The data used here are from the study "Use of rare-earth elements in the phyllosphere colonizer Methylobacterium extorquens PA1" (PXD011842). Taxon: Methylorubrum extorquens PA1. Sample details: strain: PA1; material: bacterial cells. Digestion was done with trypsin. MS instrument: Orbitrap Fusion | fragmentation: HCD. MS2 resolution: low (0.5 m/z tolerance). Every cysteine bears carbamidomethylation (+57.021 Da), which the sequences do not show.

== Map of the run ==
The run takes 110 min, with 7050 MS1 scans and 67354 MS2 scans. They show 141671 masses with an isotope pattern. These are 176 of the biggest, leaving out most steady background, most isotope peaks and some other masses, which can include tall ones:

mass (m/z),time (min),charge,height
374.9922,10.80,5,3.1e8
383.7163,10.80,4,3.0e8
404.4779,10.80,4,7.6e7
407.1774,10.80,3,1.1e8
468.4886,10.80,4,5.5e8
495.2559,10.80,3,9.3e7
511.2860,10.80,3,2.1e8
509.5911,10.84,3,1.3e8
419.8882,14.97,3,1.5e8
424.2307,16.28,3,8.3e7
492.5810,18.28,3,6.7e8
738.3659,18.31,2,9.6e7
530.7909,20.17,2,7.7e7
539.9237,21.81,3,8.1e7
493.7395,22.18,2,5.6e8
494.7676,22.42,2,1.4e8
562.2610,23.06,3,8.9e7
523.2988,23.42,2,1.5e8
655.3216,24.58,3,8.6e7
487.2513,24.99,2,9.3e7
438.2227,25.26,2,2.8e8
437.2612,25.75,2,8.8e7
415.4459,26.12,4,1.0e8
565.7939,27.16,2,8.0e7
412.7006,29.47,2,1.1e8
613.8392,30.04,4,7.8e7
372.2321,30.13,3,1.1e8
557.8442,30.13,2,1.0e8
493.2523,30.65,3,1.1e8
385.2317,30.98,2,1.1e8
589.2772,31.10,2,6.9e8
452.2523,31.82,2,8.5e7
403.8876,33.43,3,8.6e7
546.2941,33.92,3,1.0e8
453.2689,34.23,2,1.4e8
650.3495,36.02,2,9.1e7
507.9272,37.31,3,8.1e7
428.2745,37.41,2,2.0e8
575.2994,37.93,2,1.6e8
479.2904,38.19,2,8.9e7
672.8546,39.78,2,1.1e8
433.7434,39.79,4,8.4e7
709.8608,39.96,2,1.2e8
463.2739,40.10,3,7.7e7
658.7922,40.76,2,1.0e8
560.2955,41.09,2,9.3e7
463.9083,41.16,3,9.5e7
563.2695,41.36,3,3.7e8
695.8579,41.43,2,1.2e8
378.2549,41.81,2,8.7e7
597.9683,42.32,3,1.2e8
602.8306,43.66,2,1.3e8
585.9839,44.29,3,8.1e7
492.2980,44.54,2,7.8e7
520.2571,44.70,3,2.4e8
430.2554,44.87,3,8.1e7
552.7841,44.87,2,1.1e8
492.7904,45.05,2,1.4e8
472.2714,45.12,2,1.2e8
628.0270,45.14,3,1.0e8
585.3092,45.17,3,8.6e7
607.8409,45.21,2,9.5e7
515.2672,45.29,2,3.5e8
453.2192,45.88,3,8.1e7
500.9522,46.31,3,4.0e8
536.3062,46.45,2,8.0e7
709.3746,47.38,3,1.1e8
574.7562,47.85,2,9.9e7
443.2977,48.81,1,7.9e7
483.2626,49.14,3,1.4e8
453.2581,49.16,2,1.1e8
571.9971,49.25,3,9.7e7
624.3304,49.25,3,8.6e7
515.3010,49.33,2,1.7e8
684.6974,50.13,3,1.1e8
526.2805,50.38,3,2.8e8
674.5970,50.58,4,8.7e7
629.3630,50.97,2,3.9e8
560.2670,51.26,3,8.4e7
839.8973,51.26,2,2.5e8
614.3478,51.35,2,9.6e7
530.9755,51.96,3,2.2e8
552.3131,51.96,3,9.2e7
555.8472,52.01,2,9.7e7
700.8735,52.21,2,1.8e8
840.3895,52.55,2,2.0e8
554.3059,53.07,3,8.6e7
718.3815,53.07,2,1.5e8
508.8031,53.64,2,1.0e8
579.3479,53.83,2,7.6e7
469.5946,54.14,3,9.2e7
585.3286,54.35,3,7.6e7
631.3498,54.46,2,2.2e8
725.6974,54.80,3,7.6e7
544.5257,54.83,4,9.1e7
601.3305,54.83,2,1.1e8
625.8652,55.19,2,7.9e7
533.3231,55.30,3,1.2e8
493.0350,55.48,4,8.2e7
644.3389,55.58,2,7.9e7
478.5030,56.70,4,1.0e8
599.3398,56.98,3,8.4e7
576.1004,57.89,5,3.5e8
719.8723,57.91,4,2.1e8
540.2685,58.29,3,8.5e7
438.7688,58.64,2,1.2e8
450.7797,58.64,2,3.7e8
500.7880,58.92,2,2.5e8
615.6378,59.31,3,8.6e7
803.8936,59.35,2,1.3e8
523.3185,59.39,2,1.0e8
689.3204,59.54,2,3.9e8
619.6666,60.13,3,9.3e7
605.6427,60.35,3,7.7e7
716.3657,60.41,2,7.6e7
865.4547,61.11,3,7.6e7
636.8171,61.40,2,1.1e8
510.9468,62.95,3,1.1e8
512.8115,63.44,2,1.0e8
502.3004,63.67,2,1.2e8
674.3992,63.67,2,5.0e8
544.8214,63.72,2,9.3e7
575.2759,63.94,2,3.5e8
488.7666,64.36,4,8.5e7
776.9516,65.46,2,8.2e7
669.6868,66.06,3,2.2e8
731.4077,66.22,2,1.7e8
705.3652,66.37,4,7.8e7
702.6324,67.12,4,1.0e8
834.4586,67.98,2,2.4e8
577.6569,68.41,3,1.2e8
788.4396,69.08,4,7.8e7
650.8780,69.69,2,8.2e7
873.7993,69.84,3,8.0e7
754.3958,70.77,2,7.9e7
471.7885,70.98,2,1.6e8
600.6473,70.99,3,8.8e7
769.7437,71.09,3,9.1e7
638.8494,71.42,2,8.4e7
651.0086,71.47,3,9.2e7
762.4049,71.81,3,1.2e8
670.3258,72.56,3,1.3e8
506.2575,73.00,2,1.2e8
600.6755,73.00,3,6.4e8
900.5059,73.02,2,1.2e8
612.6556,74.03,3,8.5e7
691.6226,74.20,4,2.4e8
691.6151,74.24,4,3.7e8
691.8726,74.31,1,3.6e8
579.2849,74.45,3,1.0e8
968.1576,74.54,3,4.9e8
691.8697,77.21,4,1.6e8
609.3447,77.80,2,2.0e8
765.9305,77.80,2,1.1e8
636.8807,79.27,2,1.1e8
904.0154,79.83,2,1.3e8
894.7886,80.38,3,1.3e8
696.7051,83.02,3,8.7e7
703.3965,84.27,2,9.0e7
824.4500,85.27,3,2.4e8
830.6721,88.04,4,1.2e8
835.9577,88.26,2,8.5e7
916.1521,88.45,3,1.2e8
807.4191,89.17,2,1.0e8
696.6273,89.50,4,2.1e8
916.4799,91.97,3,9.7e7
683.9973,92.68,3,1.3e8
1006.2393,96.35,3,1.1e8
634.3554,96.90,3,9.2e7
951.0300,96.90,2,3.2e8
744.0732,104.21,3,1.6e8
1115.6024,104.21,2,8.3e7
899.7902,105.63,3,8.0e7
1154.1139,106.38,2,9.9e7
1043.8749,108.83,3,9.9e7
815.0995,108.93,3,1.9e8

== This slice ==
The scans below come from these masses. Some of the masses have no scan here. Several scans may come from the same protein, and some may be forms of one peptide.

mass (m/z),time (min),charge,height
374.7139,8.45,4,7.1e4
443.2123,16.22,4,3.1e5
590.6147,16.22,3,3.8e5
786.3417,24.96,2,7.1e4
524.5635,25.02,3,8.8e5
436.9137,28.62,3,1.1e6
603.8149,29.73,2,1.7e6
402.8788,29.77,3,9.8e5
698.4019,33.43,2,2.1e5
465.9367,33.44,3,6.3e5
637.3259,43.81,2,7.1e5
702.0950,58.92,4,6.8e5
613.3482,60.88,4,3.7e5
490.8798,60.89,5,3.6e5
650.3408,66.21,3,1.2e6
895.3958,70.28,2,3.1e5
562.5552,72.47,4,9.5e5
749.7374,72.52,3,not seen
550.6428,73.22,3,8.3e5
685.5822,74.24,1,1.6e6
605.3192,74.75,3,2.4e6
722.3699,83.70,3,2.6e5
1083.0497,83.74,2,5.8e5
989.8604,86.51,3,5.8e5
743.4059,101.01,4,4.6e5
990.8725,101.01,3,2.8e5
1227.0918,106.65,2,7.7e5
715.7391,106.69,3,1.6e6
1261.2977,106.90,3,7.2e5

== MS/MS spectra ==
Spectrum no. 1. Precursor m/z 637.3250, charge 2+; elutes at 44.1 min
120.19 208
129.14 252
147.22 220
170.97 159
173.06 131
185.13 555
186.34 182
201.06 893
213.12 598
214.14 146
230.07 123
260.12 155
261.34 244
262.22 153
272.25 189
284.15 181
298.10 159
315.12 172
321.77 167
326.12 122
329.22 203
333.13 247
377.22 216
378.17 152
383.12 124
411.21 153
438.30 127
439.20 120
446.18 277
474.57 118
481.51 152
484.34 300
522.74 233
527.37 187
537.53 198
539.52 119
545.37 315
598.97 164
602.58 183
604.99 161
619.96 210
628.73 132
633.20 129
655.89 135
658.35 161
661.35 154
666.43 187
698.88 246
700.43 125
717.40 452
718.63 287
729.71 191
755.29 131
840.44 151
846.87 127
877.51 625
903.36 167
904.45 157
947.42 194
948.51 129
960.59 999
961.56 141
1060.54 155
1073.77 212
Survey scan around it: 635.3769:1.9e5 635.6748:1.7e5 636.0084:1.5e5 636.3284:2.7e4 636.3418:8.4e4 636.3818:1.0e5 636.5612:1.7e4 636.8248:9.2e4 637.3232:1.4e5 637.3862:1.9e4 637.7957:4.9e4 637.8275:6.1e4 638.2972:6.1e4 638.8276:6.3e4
Peptide call: AELGGEGDVLASR
P(correct): 99%
Lower-ranked matches: nothing close
Protein: a variant or close relative of IucA/IucC family protein (Mchl_4056, B7KZS5, Methylorubrum extorquens)
Ions assigned:
173.06	a(2)
201.06	b(2)
333.13	y(3)
446.18	y(4)
527.37	y(5)-H2O
537.53	y(11)^2+
545.37	y(5)
717.40	y(7)
903.36	y(9)
960.59	y(10)
961.56	y(10) isotope
1073.77	y(11)

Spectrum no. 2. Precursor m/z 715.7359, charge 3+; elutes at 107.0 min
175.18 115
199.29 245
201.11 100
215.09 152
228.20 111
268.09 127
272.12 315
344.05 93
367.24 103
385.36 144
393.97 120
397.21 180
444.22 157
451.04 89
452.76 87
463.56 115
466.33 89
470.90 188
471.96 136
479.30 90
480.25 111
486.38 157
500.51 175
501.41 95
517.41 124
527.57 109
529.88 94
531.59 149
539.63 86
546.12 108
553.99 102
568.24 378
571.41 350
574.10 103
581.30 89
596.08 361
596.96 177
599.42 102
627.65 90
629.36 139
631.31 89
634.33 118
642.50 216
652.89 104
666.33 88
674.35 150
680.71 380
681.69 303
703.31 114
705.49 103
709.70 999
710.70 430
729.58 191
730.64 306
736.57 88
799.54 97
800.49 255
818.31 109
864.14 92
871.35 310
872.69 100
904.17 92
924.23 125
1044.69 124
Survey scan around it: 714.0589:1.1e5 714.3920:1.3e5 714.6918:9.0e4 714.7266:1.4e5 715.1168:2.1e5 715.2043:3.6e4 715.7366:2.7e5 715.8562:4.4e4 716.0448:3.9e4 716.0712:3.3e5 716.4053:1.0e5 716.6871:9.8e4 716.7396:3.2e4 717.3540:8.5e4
Peptide call: LLTSLAAFTALTAAASAADLPR
P(correct): 99%
Lower-ranked matches: nothing close
Protein: Porin (BK022_18035, A0A1S1P3A5, Methylorubrum extorquens)
Ions assigned:
175.18	y(1)
199.29	a(2)
272.12	y(2)
385.36	y(3)
500.51	y(4)
571.41	y(5)
599.42	b(6)
642.50	y(6)
729.58	y(7)
799.54	b(8)-H2O
800.49	y(8)
871.35	y(9)

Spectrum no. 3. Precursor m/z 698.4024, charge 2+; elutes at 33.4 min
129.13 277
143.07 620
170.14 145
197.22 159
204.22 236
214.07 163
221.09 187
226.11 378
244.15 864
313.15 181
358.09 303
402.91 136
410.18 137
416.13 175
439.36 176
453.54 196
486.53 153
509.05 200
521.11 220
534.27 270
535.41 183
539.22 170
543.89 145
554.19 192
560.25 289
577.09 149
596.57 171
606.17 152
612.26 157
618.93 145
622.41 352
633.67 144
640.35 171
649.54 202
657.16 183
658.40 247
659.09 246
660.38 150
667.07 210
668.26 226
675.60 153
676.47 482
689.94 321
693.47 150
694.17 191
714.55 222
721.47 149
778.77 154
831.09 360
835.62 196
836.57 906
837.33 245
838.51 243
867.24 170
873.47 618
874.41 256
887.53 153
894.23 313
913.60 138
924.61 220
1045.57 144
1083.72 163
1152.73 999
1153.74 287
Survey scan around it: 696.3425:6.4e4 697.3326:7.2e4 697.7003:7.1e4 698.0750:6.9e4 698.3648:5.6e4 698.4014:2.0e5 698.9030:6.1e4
Peptide call: GRVPVIVDTTNPK
P(correct): 99%
Lower-ranked matches: nothing close
Protein: IucA/IucC family protein (Mchl_4056, B7KZS5, Methylorubrum extorquens)
Ions assigned:
129.13	y(1)-H2O
197.22	b(2)-NH3
214.07	b(2)
226.11	y(2)-H2O
244.15	y(2)
313.15	b(3)
358.09	y(3)
410.18	b(4)
560.25	y(5)
622.41	b(6)
721.47	b(7)
836.57	b(8)
887.53	y(8)
1083.72	y(10)
1152.73	b(11)
1153.74	b(11) isotope

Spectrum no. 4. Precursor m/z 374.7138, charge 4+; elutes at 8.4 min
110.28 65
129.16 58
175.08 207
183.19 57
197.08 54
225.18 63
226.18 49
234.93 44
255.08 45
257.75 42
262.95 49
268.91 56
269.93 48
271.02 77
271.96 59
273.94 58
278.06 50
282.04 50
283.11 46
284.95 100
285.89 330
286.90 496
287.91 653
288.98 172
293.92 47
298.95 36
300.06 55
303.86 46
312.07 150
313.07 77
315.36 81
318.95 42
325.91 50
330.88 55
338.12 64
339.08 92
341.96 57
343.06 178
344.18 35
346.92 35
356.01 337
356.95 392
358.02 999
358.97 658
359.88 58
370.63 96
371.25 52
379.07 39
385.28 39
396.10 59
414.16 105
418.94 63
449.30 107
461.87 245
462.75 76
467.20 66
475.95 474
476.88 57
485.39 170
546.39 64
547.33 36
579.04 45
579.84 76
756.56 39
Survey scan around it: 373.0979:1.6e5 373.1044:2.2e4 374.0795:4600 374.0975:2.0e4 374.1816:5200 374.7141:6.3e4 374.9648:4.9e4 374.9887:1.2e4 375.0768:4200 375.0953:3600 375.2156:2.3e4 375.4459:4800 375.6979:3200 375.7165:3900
Peptide call: RADAIGRPLPHHR
P(correct): 99%
Lower-ranked matches: nothing close
Protein: IucA/IucC family protein (Mchl_4056, B7KZS5, Methylorubrum extorquens)
Ions assigned:
129.16	a(1)
175.08	y(1)
312.07	y(2)
343.06	b(3)
414.16	b(4)
449.30	y(3)
475.95	b(9)^2+
485.39	y(8)^2+
546.39	y(4)

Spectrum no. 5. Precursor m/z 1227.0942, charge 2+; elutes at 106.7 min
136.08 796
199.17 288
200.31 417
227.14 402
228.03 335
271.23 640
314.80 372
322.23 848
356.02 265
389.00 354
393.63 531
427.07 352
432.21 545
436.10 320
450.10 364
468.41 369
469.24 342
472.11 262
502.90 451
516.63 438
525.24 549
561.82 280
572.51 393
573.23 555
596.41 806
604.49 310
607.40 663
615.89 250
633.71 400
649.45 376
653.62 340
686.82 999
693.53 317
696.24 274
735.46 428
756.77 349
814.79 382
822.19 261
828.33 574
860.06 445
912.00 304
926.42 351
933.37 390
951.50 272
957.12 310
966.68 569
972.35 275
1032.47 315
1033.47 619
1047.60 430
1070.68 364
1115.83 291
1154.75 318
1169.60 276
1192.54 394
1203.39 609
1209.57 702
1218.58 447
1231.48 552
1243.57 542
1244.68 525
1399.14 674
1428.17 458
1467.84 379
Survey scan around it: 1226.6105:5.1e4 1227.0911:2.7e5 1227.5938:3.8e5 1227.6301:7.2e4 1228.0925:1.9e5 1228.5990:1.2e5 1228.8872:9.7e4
Peptide call: TGYAAGGGVEYALPTDSFLNFFR
P(correct): 90%
Lower-ranked matches: nothing close
Protein: Porin (BK022_18035, A0A1S1P3A5, Methylorubrum extorquens)
Ions assigned:
136.08	immonium Y
322.23	y(2) or b(3)
696.24	y(5)
1218.58	parent-H2O^2+
1243.57	y(10)
1244.68	y(10) isotope

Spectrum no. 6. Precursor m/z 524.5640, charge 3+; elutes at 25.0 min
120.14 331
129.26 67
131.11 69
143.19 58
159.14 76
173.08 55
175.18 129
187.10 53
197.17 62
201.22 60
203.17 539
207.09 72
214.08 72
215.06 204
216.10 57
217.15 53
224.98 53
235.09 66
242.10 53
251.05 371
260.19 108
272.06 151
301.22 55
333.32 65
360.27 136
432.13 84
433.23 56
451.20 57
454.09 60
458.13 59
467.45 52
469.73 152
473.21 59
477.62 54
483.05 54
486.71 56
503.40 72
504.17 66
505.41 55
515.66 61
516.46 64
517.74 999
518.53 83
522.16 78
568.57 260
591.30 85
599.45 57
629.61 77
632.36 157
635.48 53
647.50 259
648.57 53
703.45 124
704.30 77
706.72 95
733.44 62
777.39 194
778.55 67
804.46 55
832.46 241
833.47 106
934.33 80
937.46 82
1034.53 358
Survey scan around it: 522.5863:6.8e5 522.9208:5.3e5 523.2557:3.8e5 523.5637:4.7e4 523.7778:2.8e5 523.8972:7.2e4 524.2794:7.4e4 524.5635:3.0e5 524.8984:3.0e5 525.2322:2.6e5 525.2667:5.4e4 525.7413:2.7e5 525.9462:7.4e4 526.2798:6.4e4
Peptide call: FMSATPCAACDGKR
P(correct): 99%
Lower-ranked matches: nothing close
Protein: UvrABC system protein A (uvrA, B7L1B3, Methylorubrum extorquens)
Ions assigned:
120.14	immonium F
175.18	y(1)
251.05	a(2)
260.19	y(7)^3+
360.27	y(3)
432.13	y(12)^3+
517.74	y(9)^2+
568.57	y(10)^2+
647.50	y(12)^2+
777.39	y(7)
778.55	y(7) isotope
937.46	y(8) or b(9)
1034.53	y(9)

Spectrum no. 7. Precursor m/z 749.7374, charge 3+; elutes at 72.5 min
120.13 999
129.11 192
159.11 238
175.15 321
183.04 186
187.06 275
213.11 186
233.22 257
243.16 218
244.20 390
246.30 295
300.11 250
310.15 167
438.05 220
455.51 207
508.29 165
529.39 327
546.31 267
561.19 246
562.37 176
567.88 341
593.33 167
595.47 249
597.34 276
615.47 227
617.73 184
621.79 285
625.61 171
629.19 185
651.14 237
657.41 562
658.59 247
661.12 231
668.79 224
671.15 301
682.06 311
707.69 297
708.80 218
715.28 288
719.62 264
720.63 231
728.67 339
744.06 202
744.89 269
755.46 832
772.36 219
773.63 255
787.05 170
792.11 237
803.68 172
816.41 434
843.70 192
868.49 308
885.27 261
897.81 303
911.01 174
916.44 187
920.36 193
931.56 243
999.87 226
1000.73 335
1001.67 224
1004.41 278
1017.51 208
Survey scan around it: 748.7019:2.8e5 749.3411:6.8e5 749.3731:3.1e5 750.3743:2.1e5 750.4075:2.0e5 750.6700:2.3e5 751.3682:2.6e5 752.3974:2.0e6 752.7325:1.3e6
Peptide call: IEGLEHLDKVIDIDQSPIGR
P(correct): 99%
Lower-ranked matches: nothing close
Protein: UvrABC system protein A (uvrA, B7L1B3, Methylorubrum extorquens)
Ions assigned:
175.15	y(1)
243.16	b(2)
300.11	b(3)
529.39	y(5)
567.88	b(10)^2+
615.47	b(11)-H2O^2+
657.41	y(6)
658.59	y(6) isotope
671.15	y(12)^2+
682.06	b(12)^2+
728.67	y(13)^2+
744.06	parent-H2O^3+
772.36	y(7)
787.05	b(14)-H2O^2+
868.49	y(8)-NH3
1000.73	y(9)
1001.67	y(9) isotope

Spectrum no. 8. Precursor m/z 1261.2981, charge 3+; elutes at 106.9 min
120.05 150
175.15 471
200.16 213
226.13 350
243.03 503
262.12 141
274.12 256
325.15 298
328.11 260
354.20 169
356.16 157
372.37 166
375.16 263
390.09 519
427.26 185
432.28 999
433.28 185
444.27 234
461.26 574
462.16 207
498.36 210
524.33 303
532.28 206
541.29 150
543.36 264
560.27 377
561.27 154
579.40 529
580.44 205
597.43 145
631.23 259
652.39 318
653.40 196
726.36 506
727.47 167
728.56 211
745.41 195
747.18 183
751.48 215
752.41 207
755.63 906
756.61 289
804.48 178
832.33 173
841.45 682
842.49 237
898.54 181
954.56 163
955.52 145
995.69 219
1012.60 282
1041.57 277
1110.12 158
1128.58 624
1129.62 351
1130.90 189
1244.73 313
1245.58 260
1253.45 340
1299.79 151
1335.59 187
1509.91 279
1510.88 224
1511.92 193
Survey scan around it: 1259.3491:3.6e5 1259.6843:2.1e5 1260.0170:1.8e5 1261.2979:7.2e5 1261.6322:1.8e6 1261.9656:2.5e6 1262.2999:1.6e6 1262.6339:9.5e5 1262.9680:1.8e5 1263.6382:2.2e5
Peptide call: NQFAVANSNPAFPGVAAQQVFNPNGLSSLDFFGTVR
P(correct): 99%
Lower-ranked matches: nothing close
Protein: Porin (BK022_18035, A0A1S1P3A5, Methylorubrum extorquens)
Ions assigned:
120.05	immonium F
175.15	y(1)
226.13	b(2)-NH3
243.03	b(2)
274.12	y(2)
375.16	y(3)
390.09	b(3)
432.28	y(4)
444.27	b(4)-NH3
461.26	b(4)
462.16	b(4) isotope
532.28	a(5)
543.36	b(5)-NH3
560.27	b(5)
561.27	b(5) isotope
579.40	y(5)
580.44	y(5) isotope
631.23	b(6) or b(12)^2+
726.36	y(6)
727.47	y(6) isotope
745.41	b(7)
755.63	y(14)^2+
832.33	b(8)
841.45	y(7)
842.49	y(7) isotope
954.56	y(8)
1041.57	y(9)
1128.58	y(10)
1129.62	y(10) isotope
1509.91	y(14)
1510.88	y(14) isotope

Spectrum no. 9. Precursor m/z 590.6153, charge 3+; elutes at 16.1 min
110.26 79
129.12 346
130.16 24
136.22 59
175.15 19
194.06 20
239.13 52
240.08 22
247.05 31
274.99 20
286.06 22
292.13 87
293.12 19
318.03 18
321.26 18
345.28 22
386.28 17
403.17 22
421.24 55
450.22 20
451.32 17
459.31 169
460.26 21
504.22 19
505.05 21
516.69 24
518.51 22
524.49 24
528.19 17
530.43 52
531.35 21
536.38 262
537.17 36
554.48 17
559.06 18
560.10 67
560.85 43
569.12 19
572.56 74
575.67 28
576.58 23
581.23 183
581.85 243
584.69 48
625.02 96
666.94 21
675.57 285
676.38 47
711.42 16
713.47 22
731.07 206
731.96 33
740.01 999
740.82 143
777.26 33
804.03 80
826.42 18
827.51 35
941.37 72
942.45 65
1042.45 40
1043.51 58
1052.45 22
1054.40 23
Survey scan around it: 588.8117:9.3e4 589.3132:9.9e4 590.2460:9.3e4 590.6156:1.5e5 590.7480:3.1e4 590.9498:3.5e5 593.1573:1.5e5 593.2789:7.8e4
Peptide call: YKETESDASREEIGR
P(correct): 99%
Lower-ranked matches: nothing close
Protein: UvrABC system protein A (uvrA, B7L1B3, Methylorubrum extorquens)
Ions assigned:
292.13	b(2)
345.28	y(3)
403.17	b(3)-H2O
421.24	b(3)
459.31	y(8)^2+
516.69	y(9)^2+
536.38	y(14)^3+
625.02	y(11)^2+
675.57	y(12)^2+
713.47	b(12)^2+
731.07	y(13)-H2O^2+
740.01	y(13)^2+
804.03	y(14)^2+

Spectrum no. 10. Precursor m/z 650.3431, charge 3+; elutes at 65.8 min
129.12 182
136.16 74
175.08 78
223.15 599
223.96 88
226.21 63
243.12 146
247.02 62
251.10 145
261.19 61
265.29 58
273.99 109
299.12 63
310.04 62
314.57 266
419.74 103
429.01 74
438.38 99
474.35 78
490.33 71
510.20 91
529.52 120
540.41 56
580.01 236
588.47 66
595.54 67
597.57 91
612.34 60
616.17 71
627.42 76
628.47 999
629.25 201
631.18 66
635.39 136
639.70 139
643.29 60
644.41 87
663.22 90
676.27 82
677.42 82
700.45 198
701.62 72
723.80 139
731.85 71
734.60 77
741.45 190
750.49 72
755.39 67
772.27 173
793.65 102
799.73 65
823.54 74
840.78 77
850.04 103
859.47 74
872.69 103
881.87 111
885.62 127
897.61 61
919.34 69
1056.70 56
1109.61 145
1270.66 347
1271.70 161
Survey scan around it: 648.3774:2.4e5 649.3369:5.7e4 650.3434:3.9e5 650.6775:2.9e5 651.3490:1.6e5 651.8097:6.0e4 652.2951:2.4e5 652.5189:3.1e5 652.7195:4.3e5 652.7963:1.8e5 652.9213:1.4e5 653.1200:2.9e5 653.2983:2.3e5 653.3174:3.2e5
Peptide call: SYSVNKPFEGVIPNLER
P(correct): 99%
Lower-ranked matches: nothing close
Protein: UvrABC system protein A (uvrA, B7L1B3, Methylorubrum extorquens)
Ions assigned:
136.16	immonium Y
175.08	y(1)
223.15	a(2)
251.10	b(2)
628.47	y(5)
644.41	parent-H2O^3+
741.45	y(6)
850.04	y(15)^2+
897.61	y(8)
1109.61	b(10)
1270.66	y(11)
1271.70	y(11) isotope

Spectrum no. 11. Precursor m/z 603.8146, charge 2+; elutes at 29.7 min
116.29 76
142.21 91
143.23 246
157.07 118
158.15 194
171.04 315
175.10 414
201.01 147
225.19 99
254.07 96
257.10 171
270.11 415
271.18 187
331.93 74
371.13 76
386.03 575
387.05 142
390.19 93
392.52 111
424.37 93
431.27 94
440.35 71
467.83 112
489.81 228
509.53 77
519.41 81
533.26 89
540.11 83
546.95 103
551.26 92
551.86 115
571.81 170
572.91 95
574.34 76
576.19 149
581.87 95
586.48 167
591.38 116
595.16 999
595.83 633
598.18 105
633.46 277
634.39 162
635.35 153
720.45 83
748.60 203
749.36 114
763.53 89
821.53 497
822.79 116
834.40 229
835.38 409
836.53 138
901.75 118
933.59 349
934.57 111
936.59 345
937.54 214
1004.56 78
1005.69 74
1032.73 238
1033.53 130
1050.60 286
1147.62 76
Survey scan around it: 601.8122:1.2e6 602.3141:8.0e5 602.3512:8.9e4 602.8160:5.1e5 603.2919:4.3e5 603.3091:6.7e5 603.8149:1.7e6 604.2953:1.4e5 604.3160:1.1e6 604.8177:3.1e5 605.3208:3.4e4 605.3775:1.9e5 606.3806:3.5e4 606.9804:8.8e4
Peptide call: RNDTEFAVVR
P(correct): 99%
Lower-ranked matches: nothing close
Protein: Porin (BK022_18035, A0A1S1P3A5, Methylorubrum extorquens)
Ions assigned:
158.15	y(1)-NH3
175.10	y(1)
271.18	b(2)
574.34	y(5)-NH3
591.38	y(5)
595.16	parent-H2O^2+
720.45	y(6)
763.53	b(6)
821.53	y(7)
834.40	b(7)
933.59	b(8)
934.57	b(8) isotope
936.59	y(8)
937.54	y(8) isotope
1004.56	a(9)
1050.60	y(9)

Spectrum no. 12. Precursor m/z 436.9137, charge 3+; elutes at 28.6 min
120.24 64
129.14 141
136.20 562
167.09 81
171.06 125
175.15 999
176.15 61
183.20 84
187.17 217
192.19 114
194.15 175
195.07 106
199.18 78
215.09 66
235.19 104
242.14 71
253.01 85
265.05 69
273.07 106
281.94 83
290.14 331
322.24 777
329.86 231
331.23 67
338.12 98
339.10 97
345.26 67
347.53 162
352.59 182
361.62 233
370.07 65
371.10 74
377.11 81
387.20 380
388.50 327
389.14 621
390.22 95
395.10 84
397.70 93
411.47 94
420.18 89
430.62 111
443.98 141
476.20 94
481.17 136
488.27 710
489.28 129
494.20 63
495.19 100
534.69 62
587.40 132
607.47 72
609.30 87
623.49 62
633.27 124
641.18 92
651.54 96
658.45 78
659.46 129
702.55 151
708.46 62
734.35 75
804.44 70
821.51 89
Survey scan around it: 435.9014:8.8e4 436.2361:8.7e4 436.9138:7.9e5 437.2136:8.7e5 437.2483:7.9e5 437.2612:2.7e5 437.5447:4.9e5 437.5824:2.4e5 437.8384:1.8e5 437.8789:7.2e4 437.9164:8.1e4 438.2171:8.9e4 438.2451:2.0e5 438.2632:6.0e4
Peptide call: LKHDIDVVVDR
P(correct): 99%
Lower-ranked matches: nothing close
Protein: UvrABC system protein A (uvrA, B7L1B3, Methylorubrum extorquens)
Ions assigned:
175.15	y(1)
242.14	b(2)
290.14	y(2)
361.62	b(6)^2+
389.14	y(3)
390.22	y(3) isotope
411.47	b(7)^2+
488.27	y(4)
489.28	y(4) isotope
494.20	b(4)
587.40	y(5)
607.47	b(5)
804.44	b(7)-NH3
821.51	b(7)

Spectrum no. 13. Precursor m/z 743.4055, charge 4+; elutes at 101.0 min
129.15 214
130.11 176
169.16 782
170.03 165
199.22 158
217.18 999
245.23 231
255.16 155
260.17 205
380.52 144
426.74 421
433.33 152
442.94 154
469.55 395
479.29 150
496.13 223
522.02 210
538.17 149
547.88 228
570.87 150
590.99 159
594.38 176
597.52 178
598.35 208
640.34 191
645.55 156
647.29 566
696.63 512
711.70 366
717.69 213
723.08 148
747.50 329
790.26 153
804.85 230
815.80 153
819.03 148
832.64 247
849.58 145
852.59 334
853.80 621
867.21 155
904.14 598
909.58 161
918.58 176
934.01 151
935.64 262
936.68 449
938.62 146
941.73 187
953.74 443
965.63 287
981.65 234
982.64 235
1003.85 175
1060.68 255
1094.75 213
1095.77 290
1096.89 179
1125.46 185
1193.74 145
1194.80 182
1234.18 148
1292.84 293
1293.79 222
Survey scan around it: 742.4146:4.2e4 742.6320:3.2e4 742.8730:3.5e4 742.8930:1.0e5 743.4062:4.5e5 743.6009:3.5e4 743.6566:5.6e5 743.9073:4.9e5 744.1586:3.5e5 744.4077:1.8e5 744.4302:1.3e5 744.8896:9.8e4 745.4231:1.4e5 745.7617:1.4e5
Peptide call: LMEVLHELVDQGNTVVVIEHNLEVIK
P(correct): 99%
Lower-ranked matches: nothing close
Protein: UvrABC system protein A (uvrA, B7L1B3, Methylorubrum extorquens)
Ions assigned:
129.15	y(1)-H2O
217.18	a(2)
245.23	b(2)
260.17	y(2)
426.74	b(7)^2+ or y(7)^2+
547.88	y(9)^2+
597.52	y(10)^2+
598.35	y(16)^3+
647.29	y(11)^2+
696.63	y(12)^2+
832.64	y(15)^2+
852.59	y(7)
965.63	b(8)
981.65	y(8)
1003.85	y(18)^2+
1094.75	y(9)
1193.74	y(10)
1292.84	y(11)
1293.79	y(11) isotope

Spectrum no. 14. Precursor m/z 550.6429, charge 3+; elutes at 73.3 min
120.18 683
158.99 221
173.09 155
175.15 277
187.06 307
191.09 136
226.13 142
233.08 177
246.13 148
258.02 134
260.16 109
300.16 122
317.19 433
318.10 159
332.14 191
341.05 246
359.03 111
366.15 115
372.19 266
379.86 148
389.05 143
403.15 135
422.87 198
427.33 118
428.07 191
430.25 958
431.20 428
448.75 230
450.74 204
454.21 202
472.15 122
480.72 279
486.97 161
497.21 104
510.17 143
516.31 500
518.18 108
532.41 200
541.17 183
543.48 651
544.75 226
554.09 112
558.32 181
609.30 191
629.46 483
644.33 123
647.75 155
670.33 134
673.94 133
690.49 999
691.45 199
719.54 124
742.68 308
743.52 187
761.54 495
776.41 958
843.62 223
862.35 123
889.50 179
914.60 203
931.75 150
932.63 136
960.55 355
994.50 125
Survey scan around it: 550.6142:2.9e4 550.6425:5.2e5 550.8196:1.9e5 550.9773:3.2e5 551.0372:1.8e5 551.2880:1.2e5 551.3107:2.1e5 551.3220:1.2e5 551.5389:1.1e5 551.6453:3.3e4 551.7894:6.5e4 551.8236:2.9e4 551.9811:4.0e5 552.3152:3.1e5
Peptide call: FRDTAQGLAFILAAR
P(correct): 99%
Lower-ranked matches: nothing close
Protein: IucA/IucC family protein (Mchl_4056, B7KZS5, Methylorubrum extorquens)
Ions assigned:
120.18	immonium F
175.15	y(1)
246.13	y(2)
300.16	y(3)-NH3
317.19	y(3)
379.86	b(7)-H2O^2+
389.05	b(7)^2+
430.25	y(4)
480.72	b(9)^2+
543.48	y(5)
544.75	parent-H2O^3+
673.94	y(13)^2+
690.49	y(6)
691.45	y(6) isotope
719.54	b(6)
761.54	y(7)
776.41	b(7)
889.50	b(8)
914.60	y(9)-NH3
931.75	y(9)
960.55	b(9)

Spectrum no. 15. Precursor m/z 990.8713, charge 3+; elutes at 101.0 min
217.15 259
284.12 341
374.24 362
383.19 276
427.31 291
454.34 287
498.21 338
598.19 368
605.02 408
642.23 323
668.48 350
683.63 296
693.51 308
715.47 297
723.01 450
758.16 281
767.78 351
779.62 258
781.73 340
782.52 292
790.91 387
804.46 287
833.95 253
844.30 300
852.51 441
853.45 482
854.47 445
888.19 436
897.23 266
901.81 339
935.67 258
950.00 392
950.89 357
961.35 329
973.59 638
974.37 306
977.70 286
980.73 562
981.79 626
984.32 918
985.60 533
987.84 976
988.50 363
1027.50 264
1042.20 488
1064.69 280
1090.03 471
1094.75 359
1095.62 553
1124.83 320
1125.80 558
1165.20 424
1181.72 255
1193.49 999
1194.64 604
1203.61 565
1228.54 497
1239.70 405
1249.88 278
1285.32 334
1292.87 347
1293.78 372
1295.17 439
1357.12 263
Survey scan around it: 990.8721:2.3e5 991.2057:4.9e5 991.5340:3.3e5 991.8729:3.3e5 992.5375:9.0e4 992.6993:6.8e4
The same neutral mass as scan 13, at another charge and at about the same time. Recurring here: scan 13's y(8), y(9), y(11) and y(16)^3+.
Peptide call: LMEVLHELVDQGNTVVVIEHNLEVIK
P(correct): 90%
Lower-ranked matches: nothing close
Protein: UvrABC system protein A (uvrA, B7L1B3, Methylorubrum extorquens)
Ions assigned:
217.15	a(2)
374.24	b(3)
598.19	y(16)^3+
715.47	y(6)
852.51	y(7) or b(7)
981.79	y(8)
1064.69	b(9)
1094.75	y(9)
1124.83	y(20)^2+
1193.49	y(21)^2+ or y(10)
1249.88	y(22)^2+
1292.87	y(11)

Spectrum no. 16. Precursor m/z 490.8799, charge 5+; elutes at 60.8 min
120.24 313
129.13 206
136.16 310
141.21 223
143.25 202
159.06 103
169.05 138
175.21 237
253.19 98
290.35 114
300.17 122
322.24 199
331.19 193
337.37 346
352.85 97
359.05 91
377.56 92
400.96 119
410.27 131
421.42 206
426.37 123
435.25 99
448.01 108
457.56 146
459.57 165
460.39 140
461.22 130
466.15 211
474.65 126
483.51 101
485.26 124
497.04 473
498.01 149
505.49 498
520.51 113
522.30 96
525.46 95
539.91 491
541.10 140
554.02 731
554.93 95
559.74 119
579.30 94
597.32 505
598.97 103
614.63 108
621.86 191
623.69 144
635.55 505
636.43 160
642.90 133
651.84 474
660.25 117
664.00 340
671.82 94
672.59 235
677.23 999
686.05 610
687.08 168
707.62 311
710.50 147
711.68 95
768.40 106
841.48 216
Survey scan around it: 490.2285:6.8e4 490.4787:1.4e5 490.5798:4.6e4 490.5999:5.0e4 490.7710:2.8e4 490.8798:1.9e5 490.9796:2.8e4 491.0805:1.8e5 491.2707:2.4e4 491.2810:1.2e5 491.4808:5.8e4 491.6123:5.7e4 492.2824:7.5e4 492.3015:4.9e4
Peptide call: LREIERPVLYTAPAMLHTLAR
P(correct): 99%
Lower-ranked matches: nothing close
Protein: IucA/IucC family protein (Mchl_4056, B7KZS5, Methylorubrum extorquens)
Ions assigned:
136.16	immonium Y
175.21	y(1)
253.19	b(2)-NH3
421.42	y(7)^2+
448.01	b(7)^2+
505.49	y(9)^2+
554.02	b(9)^2+
579.30	y(5)-H2O
597.32	y(5)
635.55	b(10)^2+
686.05	b(11)^2+
710.50	y(6)
841.48	y(7)

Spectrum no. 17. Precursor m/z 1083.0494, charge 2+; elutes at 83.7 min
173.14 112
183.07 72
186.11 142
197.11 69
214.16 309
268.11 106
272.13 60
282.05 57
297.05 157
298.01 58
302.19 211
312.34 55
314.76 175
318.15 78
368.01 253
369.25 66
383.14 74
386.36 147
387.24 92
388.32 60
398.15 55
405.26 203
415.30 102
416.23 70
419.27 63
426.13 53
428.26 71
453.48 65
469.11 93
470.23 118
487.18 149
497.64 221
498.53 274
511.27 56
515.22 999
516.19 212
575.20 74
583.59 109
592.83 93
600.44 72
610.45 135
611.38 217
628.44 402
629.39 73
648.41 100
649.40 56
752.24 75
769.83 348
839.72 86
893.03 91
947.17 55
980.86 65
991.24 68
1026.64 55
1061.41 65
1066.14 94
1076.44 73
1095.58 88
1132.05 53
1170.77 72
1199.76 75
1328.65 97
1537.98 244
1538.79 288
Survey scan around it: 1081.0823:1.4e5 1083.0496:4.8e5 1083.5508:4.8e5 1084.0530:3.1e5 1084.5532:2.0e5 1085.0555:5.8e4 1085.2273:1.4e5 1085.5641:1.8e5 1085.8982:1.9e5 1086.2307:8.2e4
Peptide call: NVTAEIPLGTFTCISGVSGGGK
P(correct): 90%
Lower-ranked matches: nothing close
Protein: UvrABC system protein A (uvrA, B7L1B3, Methylorubrum extorquens)
Ions assigned:
186.11	a(2) or y(2)-H2O
197.11	b(2)-NH3
214.16	b(2)
297.05	b(3)-H2O
318.15	y(4)
386.36	b(4)
405.26	y(5)
487.18	a(5) or y(6)-NH3
515.22	b(5)
516.19	b(5) isotope
600.44	a(6)
610.45	b(6)-H2O
611.38	b(6)-NH3
628.44	b(6)
629.39	b(6) isotope
648.41	y(8)
649.40	y(8) isotope
769.83	y(16)^2+
1537.98	y(16)
1538.79	y(16) isotope

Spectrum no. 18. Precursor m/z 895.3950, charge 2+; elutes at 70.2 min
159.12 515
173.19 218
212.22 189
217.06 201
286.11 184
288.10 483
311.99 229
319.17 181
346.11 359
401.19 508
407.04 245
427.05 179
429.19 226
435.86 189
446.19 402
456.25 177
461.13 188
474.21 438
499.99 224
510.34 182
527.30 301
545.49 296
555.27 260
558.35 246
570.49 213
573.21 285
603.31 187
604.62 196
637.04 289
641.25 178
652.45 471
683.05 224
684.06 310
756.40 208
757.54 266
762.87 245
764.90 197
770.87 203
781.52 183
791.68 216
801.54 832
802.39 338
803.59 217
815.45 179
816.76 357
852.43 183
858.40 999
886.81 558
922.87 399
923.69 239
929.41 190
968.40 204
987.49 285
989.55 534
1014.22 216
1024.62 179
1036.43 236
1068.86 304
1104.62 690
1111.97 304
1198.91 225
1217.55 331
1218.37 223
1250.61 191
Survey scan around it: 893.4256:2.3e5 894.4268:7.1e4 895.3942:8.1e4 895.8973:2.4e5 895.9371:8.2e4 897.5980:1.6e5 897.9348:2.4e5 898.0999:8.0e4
Peptide call: TADWVIDMGPEGGDGGGR
P(correct): 99%
Lower-ranked matches: nothing close
Protein: UvrABC system protein A (uvrA, B7L1B3, Methylorubrum extorquens)
Ions assigned:
159.12	immonium W
173.19	b(2)
288.10	b(3)
346.11	y(4)
401.19	y(9)^2+
446.19	a(4)
456.25	b(4)-H2O
461.13	y(5)
474.21	b(4)
555.27	b(5)-H2O
573.21	b(5)
801.54	y(9) or b(7)
858.40	y(10)
886.81	parent-H2O^2+
989.55	y(11) or b(9)
1104.62	y(12)
1217.55	y(13)
1218.37	y(13) isotope

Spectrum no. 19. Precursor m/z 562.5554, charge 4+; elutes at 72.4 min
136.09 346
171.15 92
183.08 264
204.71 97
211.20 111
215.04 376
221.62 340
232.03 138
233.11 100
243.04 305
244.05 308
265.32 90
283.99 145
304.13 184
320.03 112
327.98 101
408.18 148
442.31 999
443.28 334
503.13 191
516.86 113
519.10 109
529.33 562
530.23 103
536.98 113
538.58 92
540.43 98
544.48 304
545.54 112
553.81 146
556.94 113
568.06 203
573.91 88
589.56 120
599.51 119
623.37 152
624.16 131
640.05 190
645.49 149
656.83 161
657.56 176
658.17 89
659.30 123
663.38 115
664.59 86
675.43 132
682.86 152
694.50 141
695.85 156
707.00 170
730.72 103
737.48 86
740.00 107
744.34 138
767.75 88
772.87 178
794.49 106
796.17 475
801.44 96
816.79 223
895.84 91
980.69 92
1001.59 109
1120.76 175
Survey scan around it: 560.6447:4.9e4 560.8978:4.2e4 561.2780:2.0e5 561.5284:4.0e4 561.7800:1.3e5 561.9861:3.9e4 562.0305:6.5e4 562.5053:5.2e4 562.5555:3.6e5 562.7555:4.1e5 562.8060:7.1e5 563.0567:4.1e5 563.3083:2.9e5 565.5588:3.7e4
The same neutral mass as scan 7, at another charge and at about the same time. Recurring here: that scan's b(2), b(10)^2+, y(5) and y(6).
Peptide call: IEGLEHLDKVIDIDQSPIGR
P(correct): 90%
Lower-ranked matches: nothing close
Protein: UvrABC system protein A (uvrA, B7L1B3, Methylorubrum extorquens)
Ions assigned:
215.04	a(2)
221.62	y(4)^2+
232.03	y(2)
243.04	b(2)
265.32	y(5)^2+
442.31	y(4)
443.28	y(4) isotope
529.33	y(5)
530.23	y(5) isotope
568.06	b(10)^2+
573.91	b(15)^3+
657.56	y(6)
796.17	b(14)^2+

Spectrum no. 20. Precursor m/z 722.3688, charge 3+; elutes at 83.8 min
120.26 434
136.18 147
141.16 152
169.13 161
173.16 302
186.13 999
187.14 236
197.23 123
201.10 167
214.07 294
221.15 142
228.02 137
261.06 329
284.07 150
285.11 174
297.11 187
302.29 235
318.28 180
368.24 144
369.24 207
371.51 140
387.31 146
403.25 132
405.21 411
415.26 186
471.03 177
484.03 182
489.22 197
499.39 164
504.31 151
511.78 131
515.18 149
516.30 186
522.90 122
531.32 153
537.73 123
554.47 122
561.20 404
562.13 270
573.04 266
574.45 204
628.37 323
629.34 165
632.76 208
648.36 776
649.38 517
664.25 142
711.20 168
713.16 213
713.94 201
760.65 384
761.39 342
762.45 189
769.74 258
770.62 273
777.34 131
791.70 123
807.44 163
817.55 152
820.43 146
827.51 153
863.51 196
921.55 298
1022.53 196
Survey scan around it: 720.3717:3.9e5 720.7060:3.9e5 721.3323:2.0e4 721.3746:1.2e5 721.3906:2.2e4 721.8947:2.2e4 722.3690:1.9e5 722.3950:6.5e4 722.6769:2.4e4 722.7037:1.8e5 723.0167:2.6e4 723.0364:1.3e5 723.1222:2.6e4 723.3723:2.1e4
The same neutral mass as scan 17, at another charge and at about the same time. Recurring here: scan 17's b(2), b(5), b(6), y(4), y(5) and y(8).
Peptide call: NVTAEIPLGTFTCISGVSGGGK
P(correct): 99%
Lower-ranked matches: nothing close
Protein: UvrABC system protein A (uvrA, B7L1B3, Methylorubrum extorquens)
Ions assigned:
120.26	immonium F
186.13	a(2) or y(2)-H2O
214.07	b(2)
261.06	y(3)
297.11	b(3)-H2O
318.28	y(4)
405.21	y(5)
504.31	y(6)
511.78	y(11)^2+
515.18	b(5)
561.20	y(7)
628.37	b(6)
629.34	b(6) isotope
648.36	y(8)
664.25	y(14)^2+
761.39	y(9)
762.45	y(9) isotope
820.43	b(8)-H2O
921.55	y(10)
1022.53	y(11)

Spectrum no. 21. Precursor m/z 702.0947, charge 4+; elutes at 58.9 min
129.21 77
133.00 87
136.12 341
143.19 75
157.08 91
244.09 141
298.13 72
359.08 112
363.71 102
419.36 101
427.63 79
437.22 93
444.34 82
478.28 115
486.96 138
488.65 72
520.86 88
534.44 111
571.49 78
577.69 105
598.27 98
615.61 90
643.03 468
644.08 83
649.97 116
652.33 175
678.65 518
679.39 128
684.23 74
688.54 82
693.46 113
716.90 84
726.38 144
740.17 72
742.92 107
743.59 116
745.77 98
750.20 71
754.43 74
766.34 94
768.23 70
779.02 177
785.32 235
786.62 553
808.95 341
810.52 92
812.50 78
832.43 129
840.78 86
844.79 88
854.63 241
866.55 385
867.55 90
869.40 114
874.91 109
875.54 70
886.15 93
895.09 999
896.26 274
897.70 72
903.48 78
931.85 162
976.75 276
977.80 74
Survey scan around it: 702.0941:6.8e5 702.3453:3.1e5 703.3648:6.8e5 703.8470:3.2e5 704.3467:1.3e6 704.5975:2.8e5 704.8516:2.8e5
Peptide call: VTHLFQQYGCSEAGCIAINPDLRR
P(correct): 99%
Lower-ranked matches: nothing close
Protein: IucA/IucC family protein (Mchl_4056, B7KZS5, Methylorubrum extorquens)
Ions assigned:
136.12	immonium Y
157.08	y(1)-H2O
363.71	b(6)^2+
444.34	y(3)
534.44	y(9)^2+
598.27	b(5)
643.03	y(11)^2+
678.65	y(12)^2+
716.90	b(12)-H2O^2+
726.38	b(6)
742.92	y(13)^2+
786.62	y(14)^2+
854.63	b(7)
866.55	y(15)^2+
895.09	y(16)^2+
976.75	y(17)^2+

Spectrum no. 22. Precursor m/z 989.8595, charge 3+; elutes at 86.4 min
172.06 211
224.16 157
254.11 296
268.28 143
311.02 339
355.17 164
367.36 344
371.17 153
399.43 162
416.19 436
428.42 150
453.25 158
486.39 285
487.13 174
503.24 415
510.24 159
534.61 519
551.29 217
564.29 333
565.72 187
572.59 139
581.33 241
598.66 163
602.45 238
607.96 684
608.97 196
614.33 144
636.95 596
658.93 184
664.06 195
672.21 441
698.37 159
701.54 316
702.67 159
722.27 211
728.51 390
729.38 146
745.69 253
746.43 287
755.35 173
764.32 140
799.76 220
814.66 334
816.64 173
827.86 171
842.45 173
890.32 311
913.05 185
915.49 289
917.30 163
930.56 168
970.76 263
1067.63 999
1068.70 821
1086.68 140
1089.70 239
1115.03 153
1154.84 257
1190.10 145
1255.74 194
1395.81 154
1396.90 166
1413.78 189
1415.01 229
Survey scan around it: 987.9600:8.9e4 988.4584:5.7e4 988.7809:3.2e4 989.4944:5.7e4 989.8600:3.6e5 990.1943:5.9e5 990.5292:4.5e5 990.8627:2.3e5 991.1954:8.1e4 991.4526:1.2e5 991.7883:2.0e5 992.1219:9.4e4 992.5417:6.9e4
Peptide call: GGGALNGAFAVNNAGAVIGTTSPGVIVVSGPSR
P(correct): 99%
Lower-ranked matches: nothing close
Protein: Porin (BK022_18035, A0A1S1P3A5, Methylorubrum extorquens)
Ions assigned:
172.06	b(3)
416.19	y(4)
453.25	b(6)-NH3
503.24	y(5)
534.61	y(11)^2+
581.33	b(8)-NH3
602.45	y(6)
607.96	b(14)^2+
672.21	b(16)^2+
701.54	y(7)
702.67	y(7) isotope
728.51	b(9)-NH3
729.38	b(9)-NH3 isotope
764.32	y(16)^2+
814.66	y(8)
816.64	b(10)
913.05	y(20)^2+
915.49	b(11)
970.76	y(10)
1067.63	y(11)
1068.70	y(11) isotope
1154.84	y(12)
1255.74	y(13)
1395.81	y(15)-H2O
1396.90	y(15)-NH3
1413.78	y(15)

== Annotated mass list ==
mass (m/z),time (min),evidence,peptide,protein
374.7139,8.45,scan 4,RADAIGRPLPHHR,IucA/IucC family protein (B7KZS5)
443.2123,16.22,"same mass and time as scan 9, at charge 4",YKETESDASREEIGR,uvrA
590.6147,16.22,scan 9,YKETESDASREEIGR,uvrA
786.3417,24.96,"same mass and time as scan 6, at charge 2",FMSATPCAACDGKR,uvrA
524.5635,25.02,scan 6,FMSATPCAACDGKR,uvrA
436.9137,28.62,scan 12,LKHDIDVVVDR,uvrA
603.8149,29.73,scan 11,RNDTEFAVVR,Porin (A0A1S1P3A5)
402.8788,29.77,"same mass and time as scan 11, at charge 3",RNDTEFAVVR,Porin (A0A1S1P3A5)
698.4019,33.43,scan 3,GRVPVIVDTTNPK,IucA/IucC family protein (B7KZS5)
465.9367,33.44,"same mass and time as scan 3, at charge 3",GRVPVIVDTTNPK,IucA/IucC family protein (B7KZS5)
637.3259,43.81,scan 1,AELGGEGDVLASR,a variant or close relative of IucA/IucC family protein (B7KZS5)
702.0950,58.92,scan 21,VTHLFQQYGCSEAGCIAINPDLRR,IucA/IucC family protein (B7KZS5)
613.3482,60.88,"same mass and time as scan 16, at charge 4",LREIERPVLYTAPAMLHTLAR,IucA/IucC family protein (B7KZS5)
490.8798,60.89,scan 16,LREIERPVLYTAPAMLHTLAR,IucA/IucC family protein (B7KZS5)
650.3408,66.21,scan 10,SYSVNKPFEGVIPNLER,uvrA
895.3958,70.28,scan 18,TADWVIDMGPEGGDGGGR,uvrA
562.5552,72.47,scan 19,IEGLEHLDKVIDIDQSPIGR,uvrA
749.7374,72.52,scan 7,IEGLEHLDKVIDIDQSPIGR,uvrA
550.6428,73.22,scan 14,FRDTAQGLAFILAAR,IucA/IucC family protein (B7KZS5)
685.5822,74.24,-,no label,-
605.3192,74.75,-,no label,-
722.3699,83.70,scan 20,NVTAEIPLGTFTCISGVSGGGK,uvrA
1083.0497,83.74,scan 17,NVTAEIPLGTFTCISGVSGGGK,uvrA
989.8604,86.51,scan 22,GGGALNGAFAVNNAGAVIGTTSPGVIVVSGPSR,Porin (A0A1S1P3A5)
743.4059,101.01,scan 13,LMEVLHELVDQGNTVVVIEHNLEVIK,uvrA
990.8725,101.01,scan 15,LMEVLHELVDQGNTVVVIEHNLEVIK,uvrA
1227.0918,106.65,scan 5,TGYAAGGGVEYALPTDSFLNFFR,Porin (A0A1S1P3A5)
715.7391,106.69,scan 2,LLTSLAAFTALTAAASAADLPR,Porin (A0A1S1P3A5)
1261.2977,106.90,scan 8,NQFAVANSNPAFPGVAAQQVFNPNGLSSLDFFGTVR,Porin (A0A1S1P3A5)

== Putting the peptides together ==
- Scans 1, 3, 4, 14, 16 and 21: 6 peptides of IucA/IucC family protein (Mchl_4056, B7KZS5, Methylorubrum extorquens) or of its close relatives.
- Scans 2, 5, 8, 11 and 22: 5 peptides of Porin (BK022_18035, A0A1S1P3A5, Methylorubrum extorquens). These scans cover residues 4-25, 129-164, 204-226 and 244-286 of its 296 residues.
- Scans 6, 7, 9, 10, 12, 13, 15, 17, 18, 19 and 20: 8 peptides of UvrABC system protein A (uvrA, B7L1B3, Methylorubrum extorquens). These scans cover residues 236-246, 410-426, 428-456, 669-690, 719-738 and 914-957 of its 1025 residues.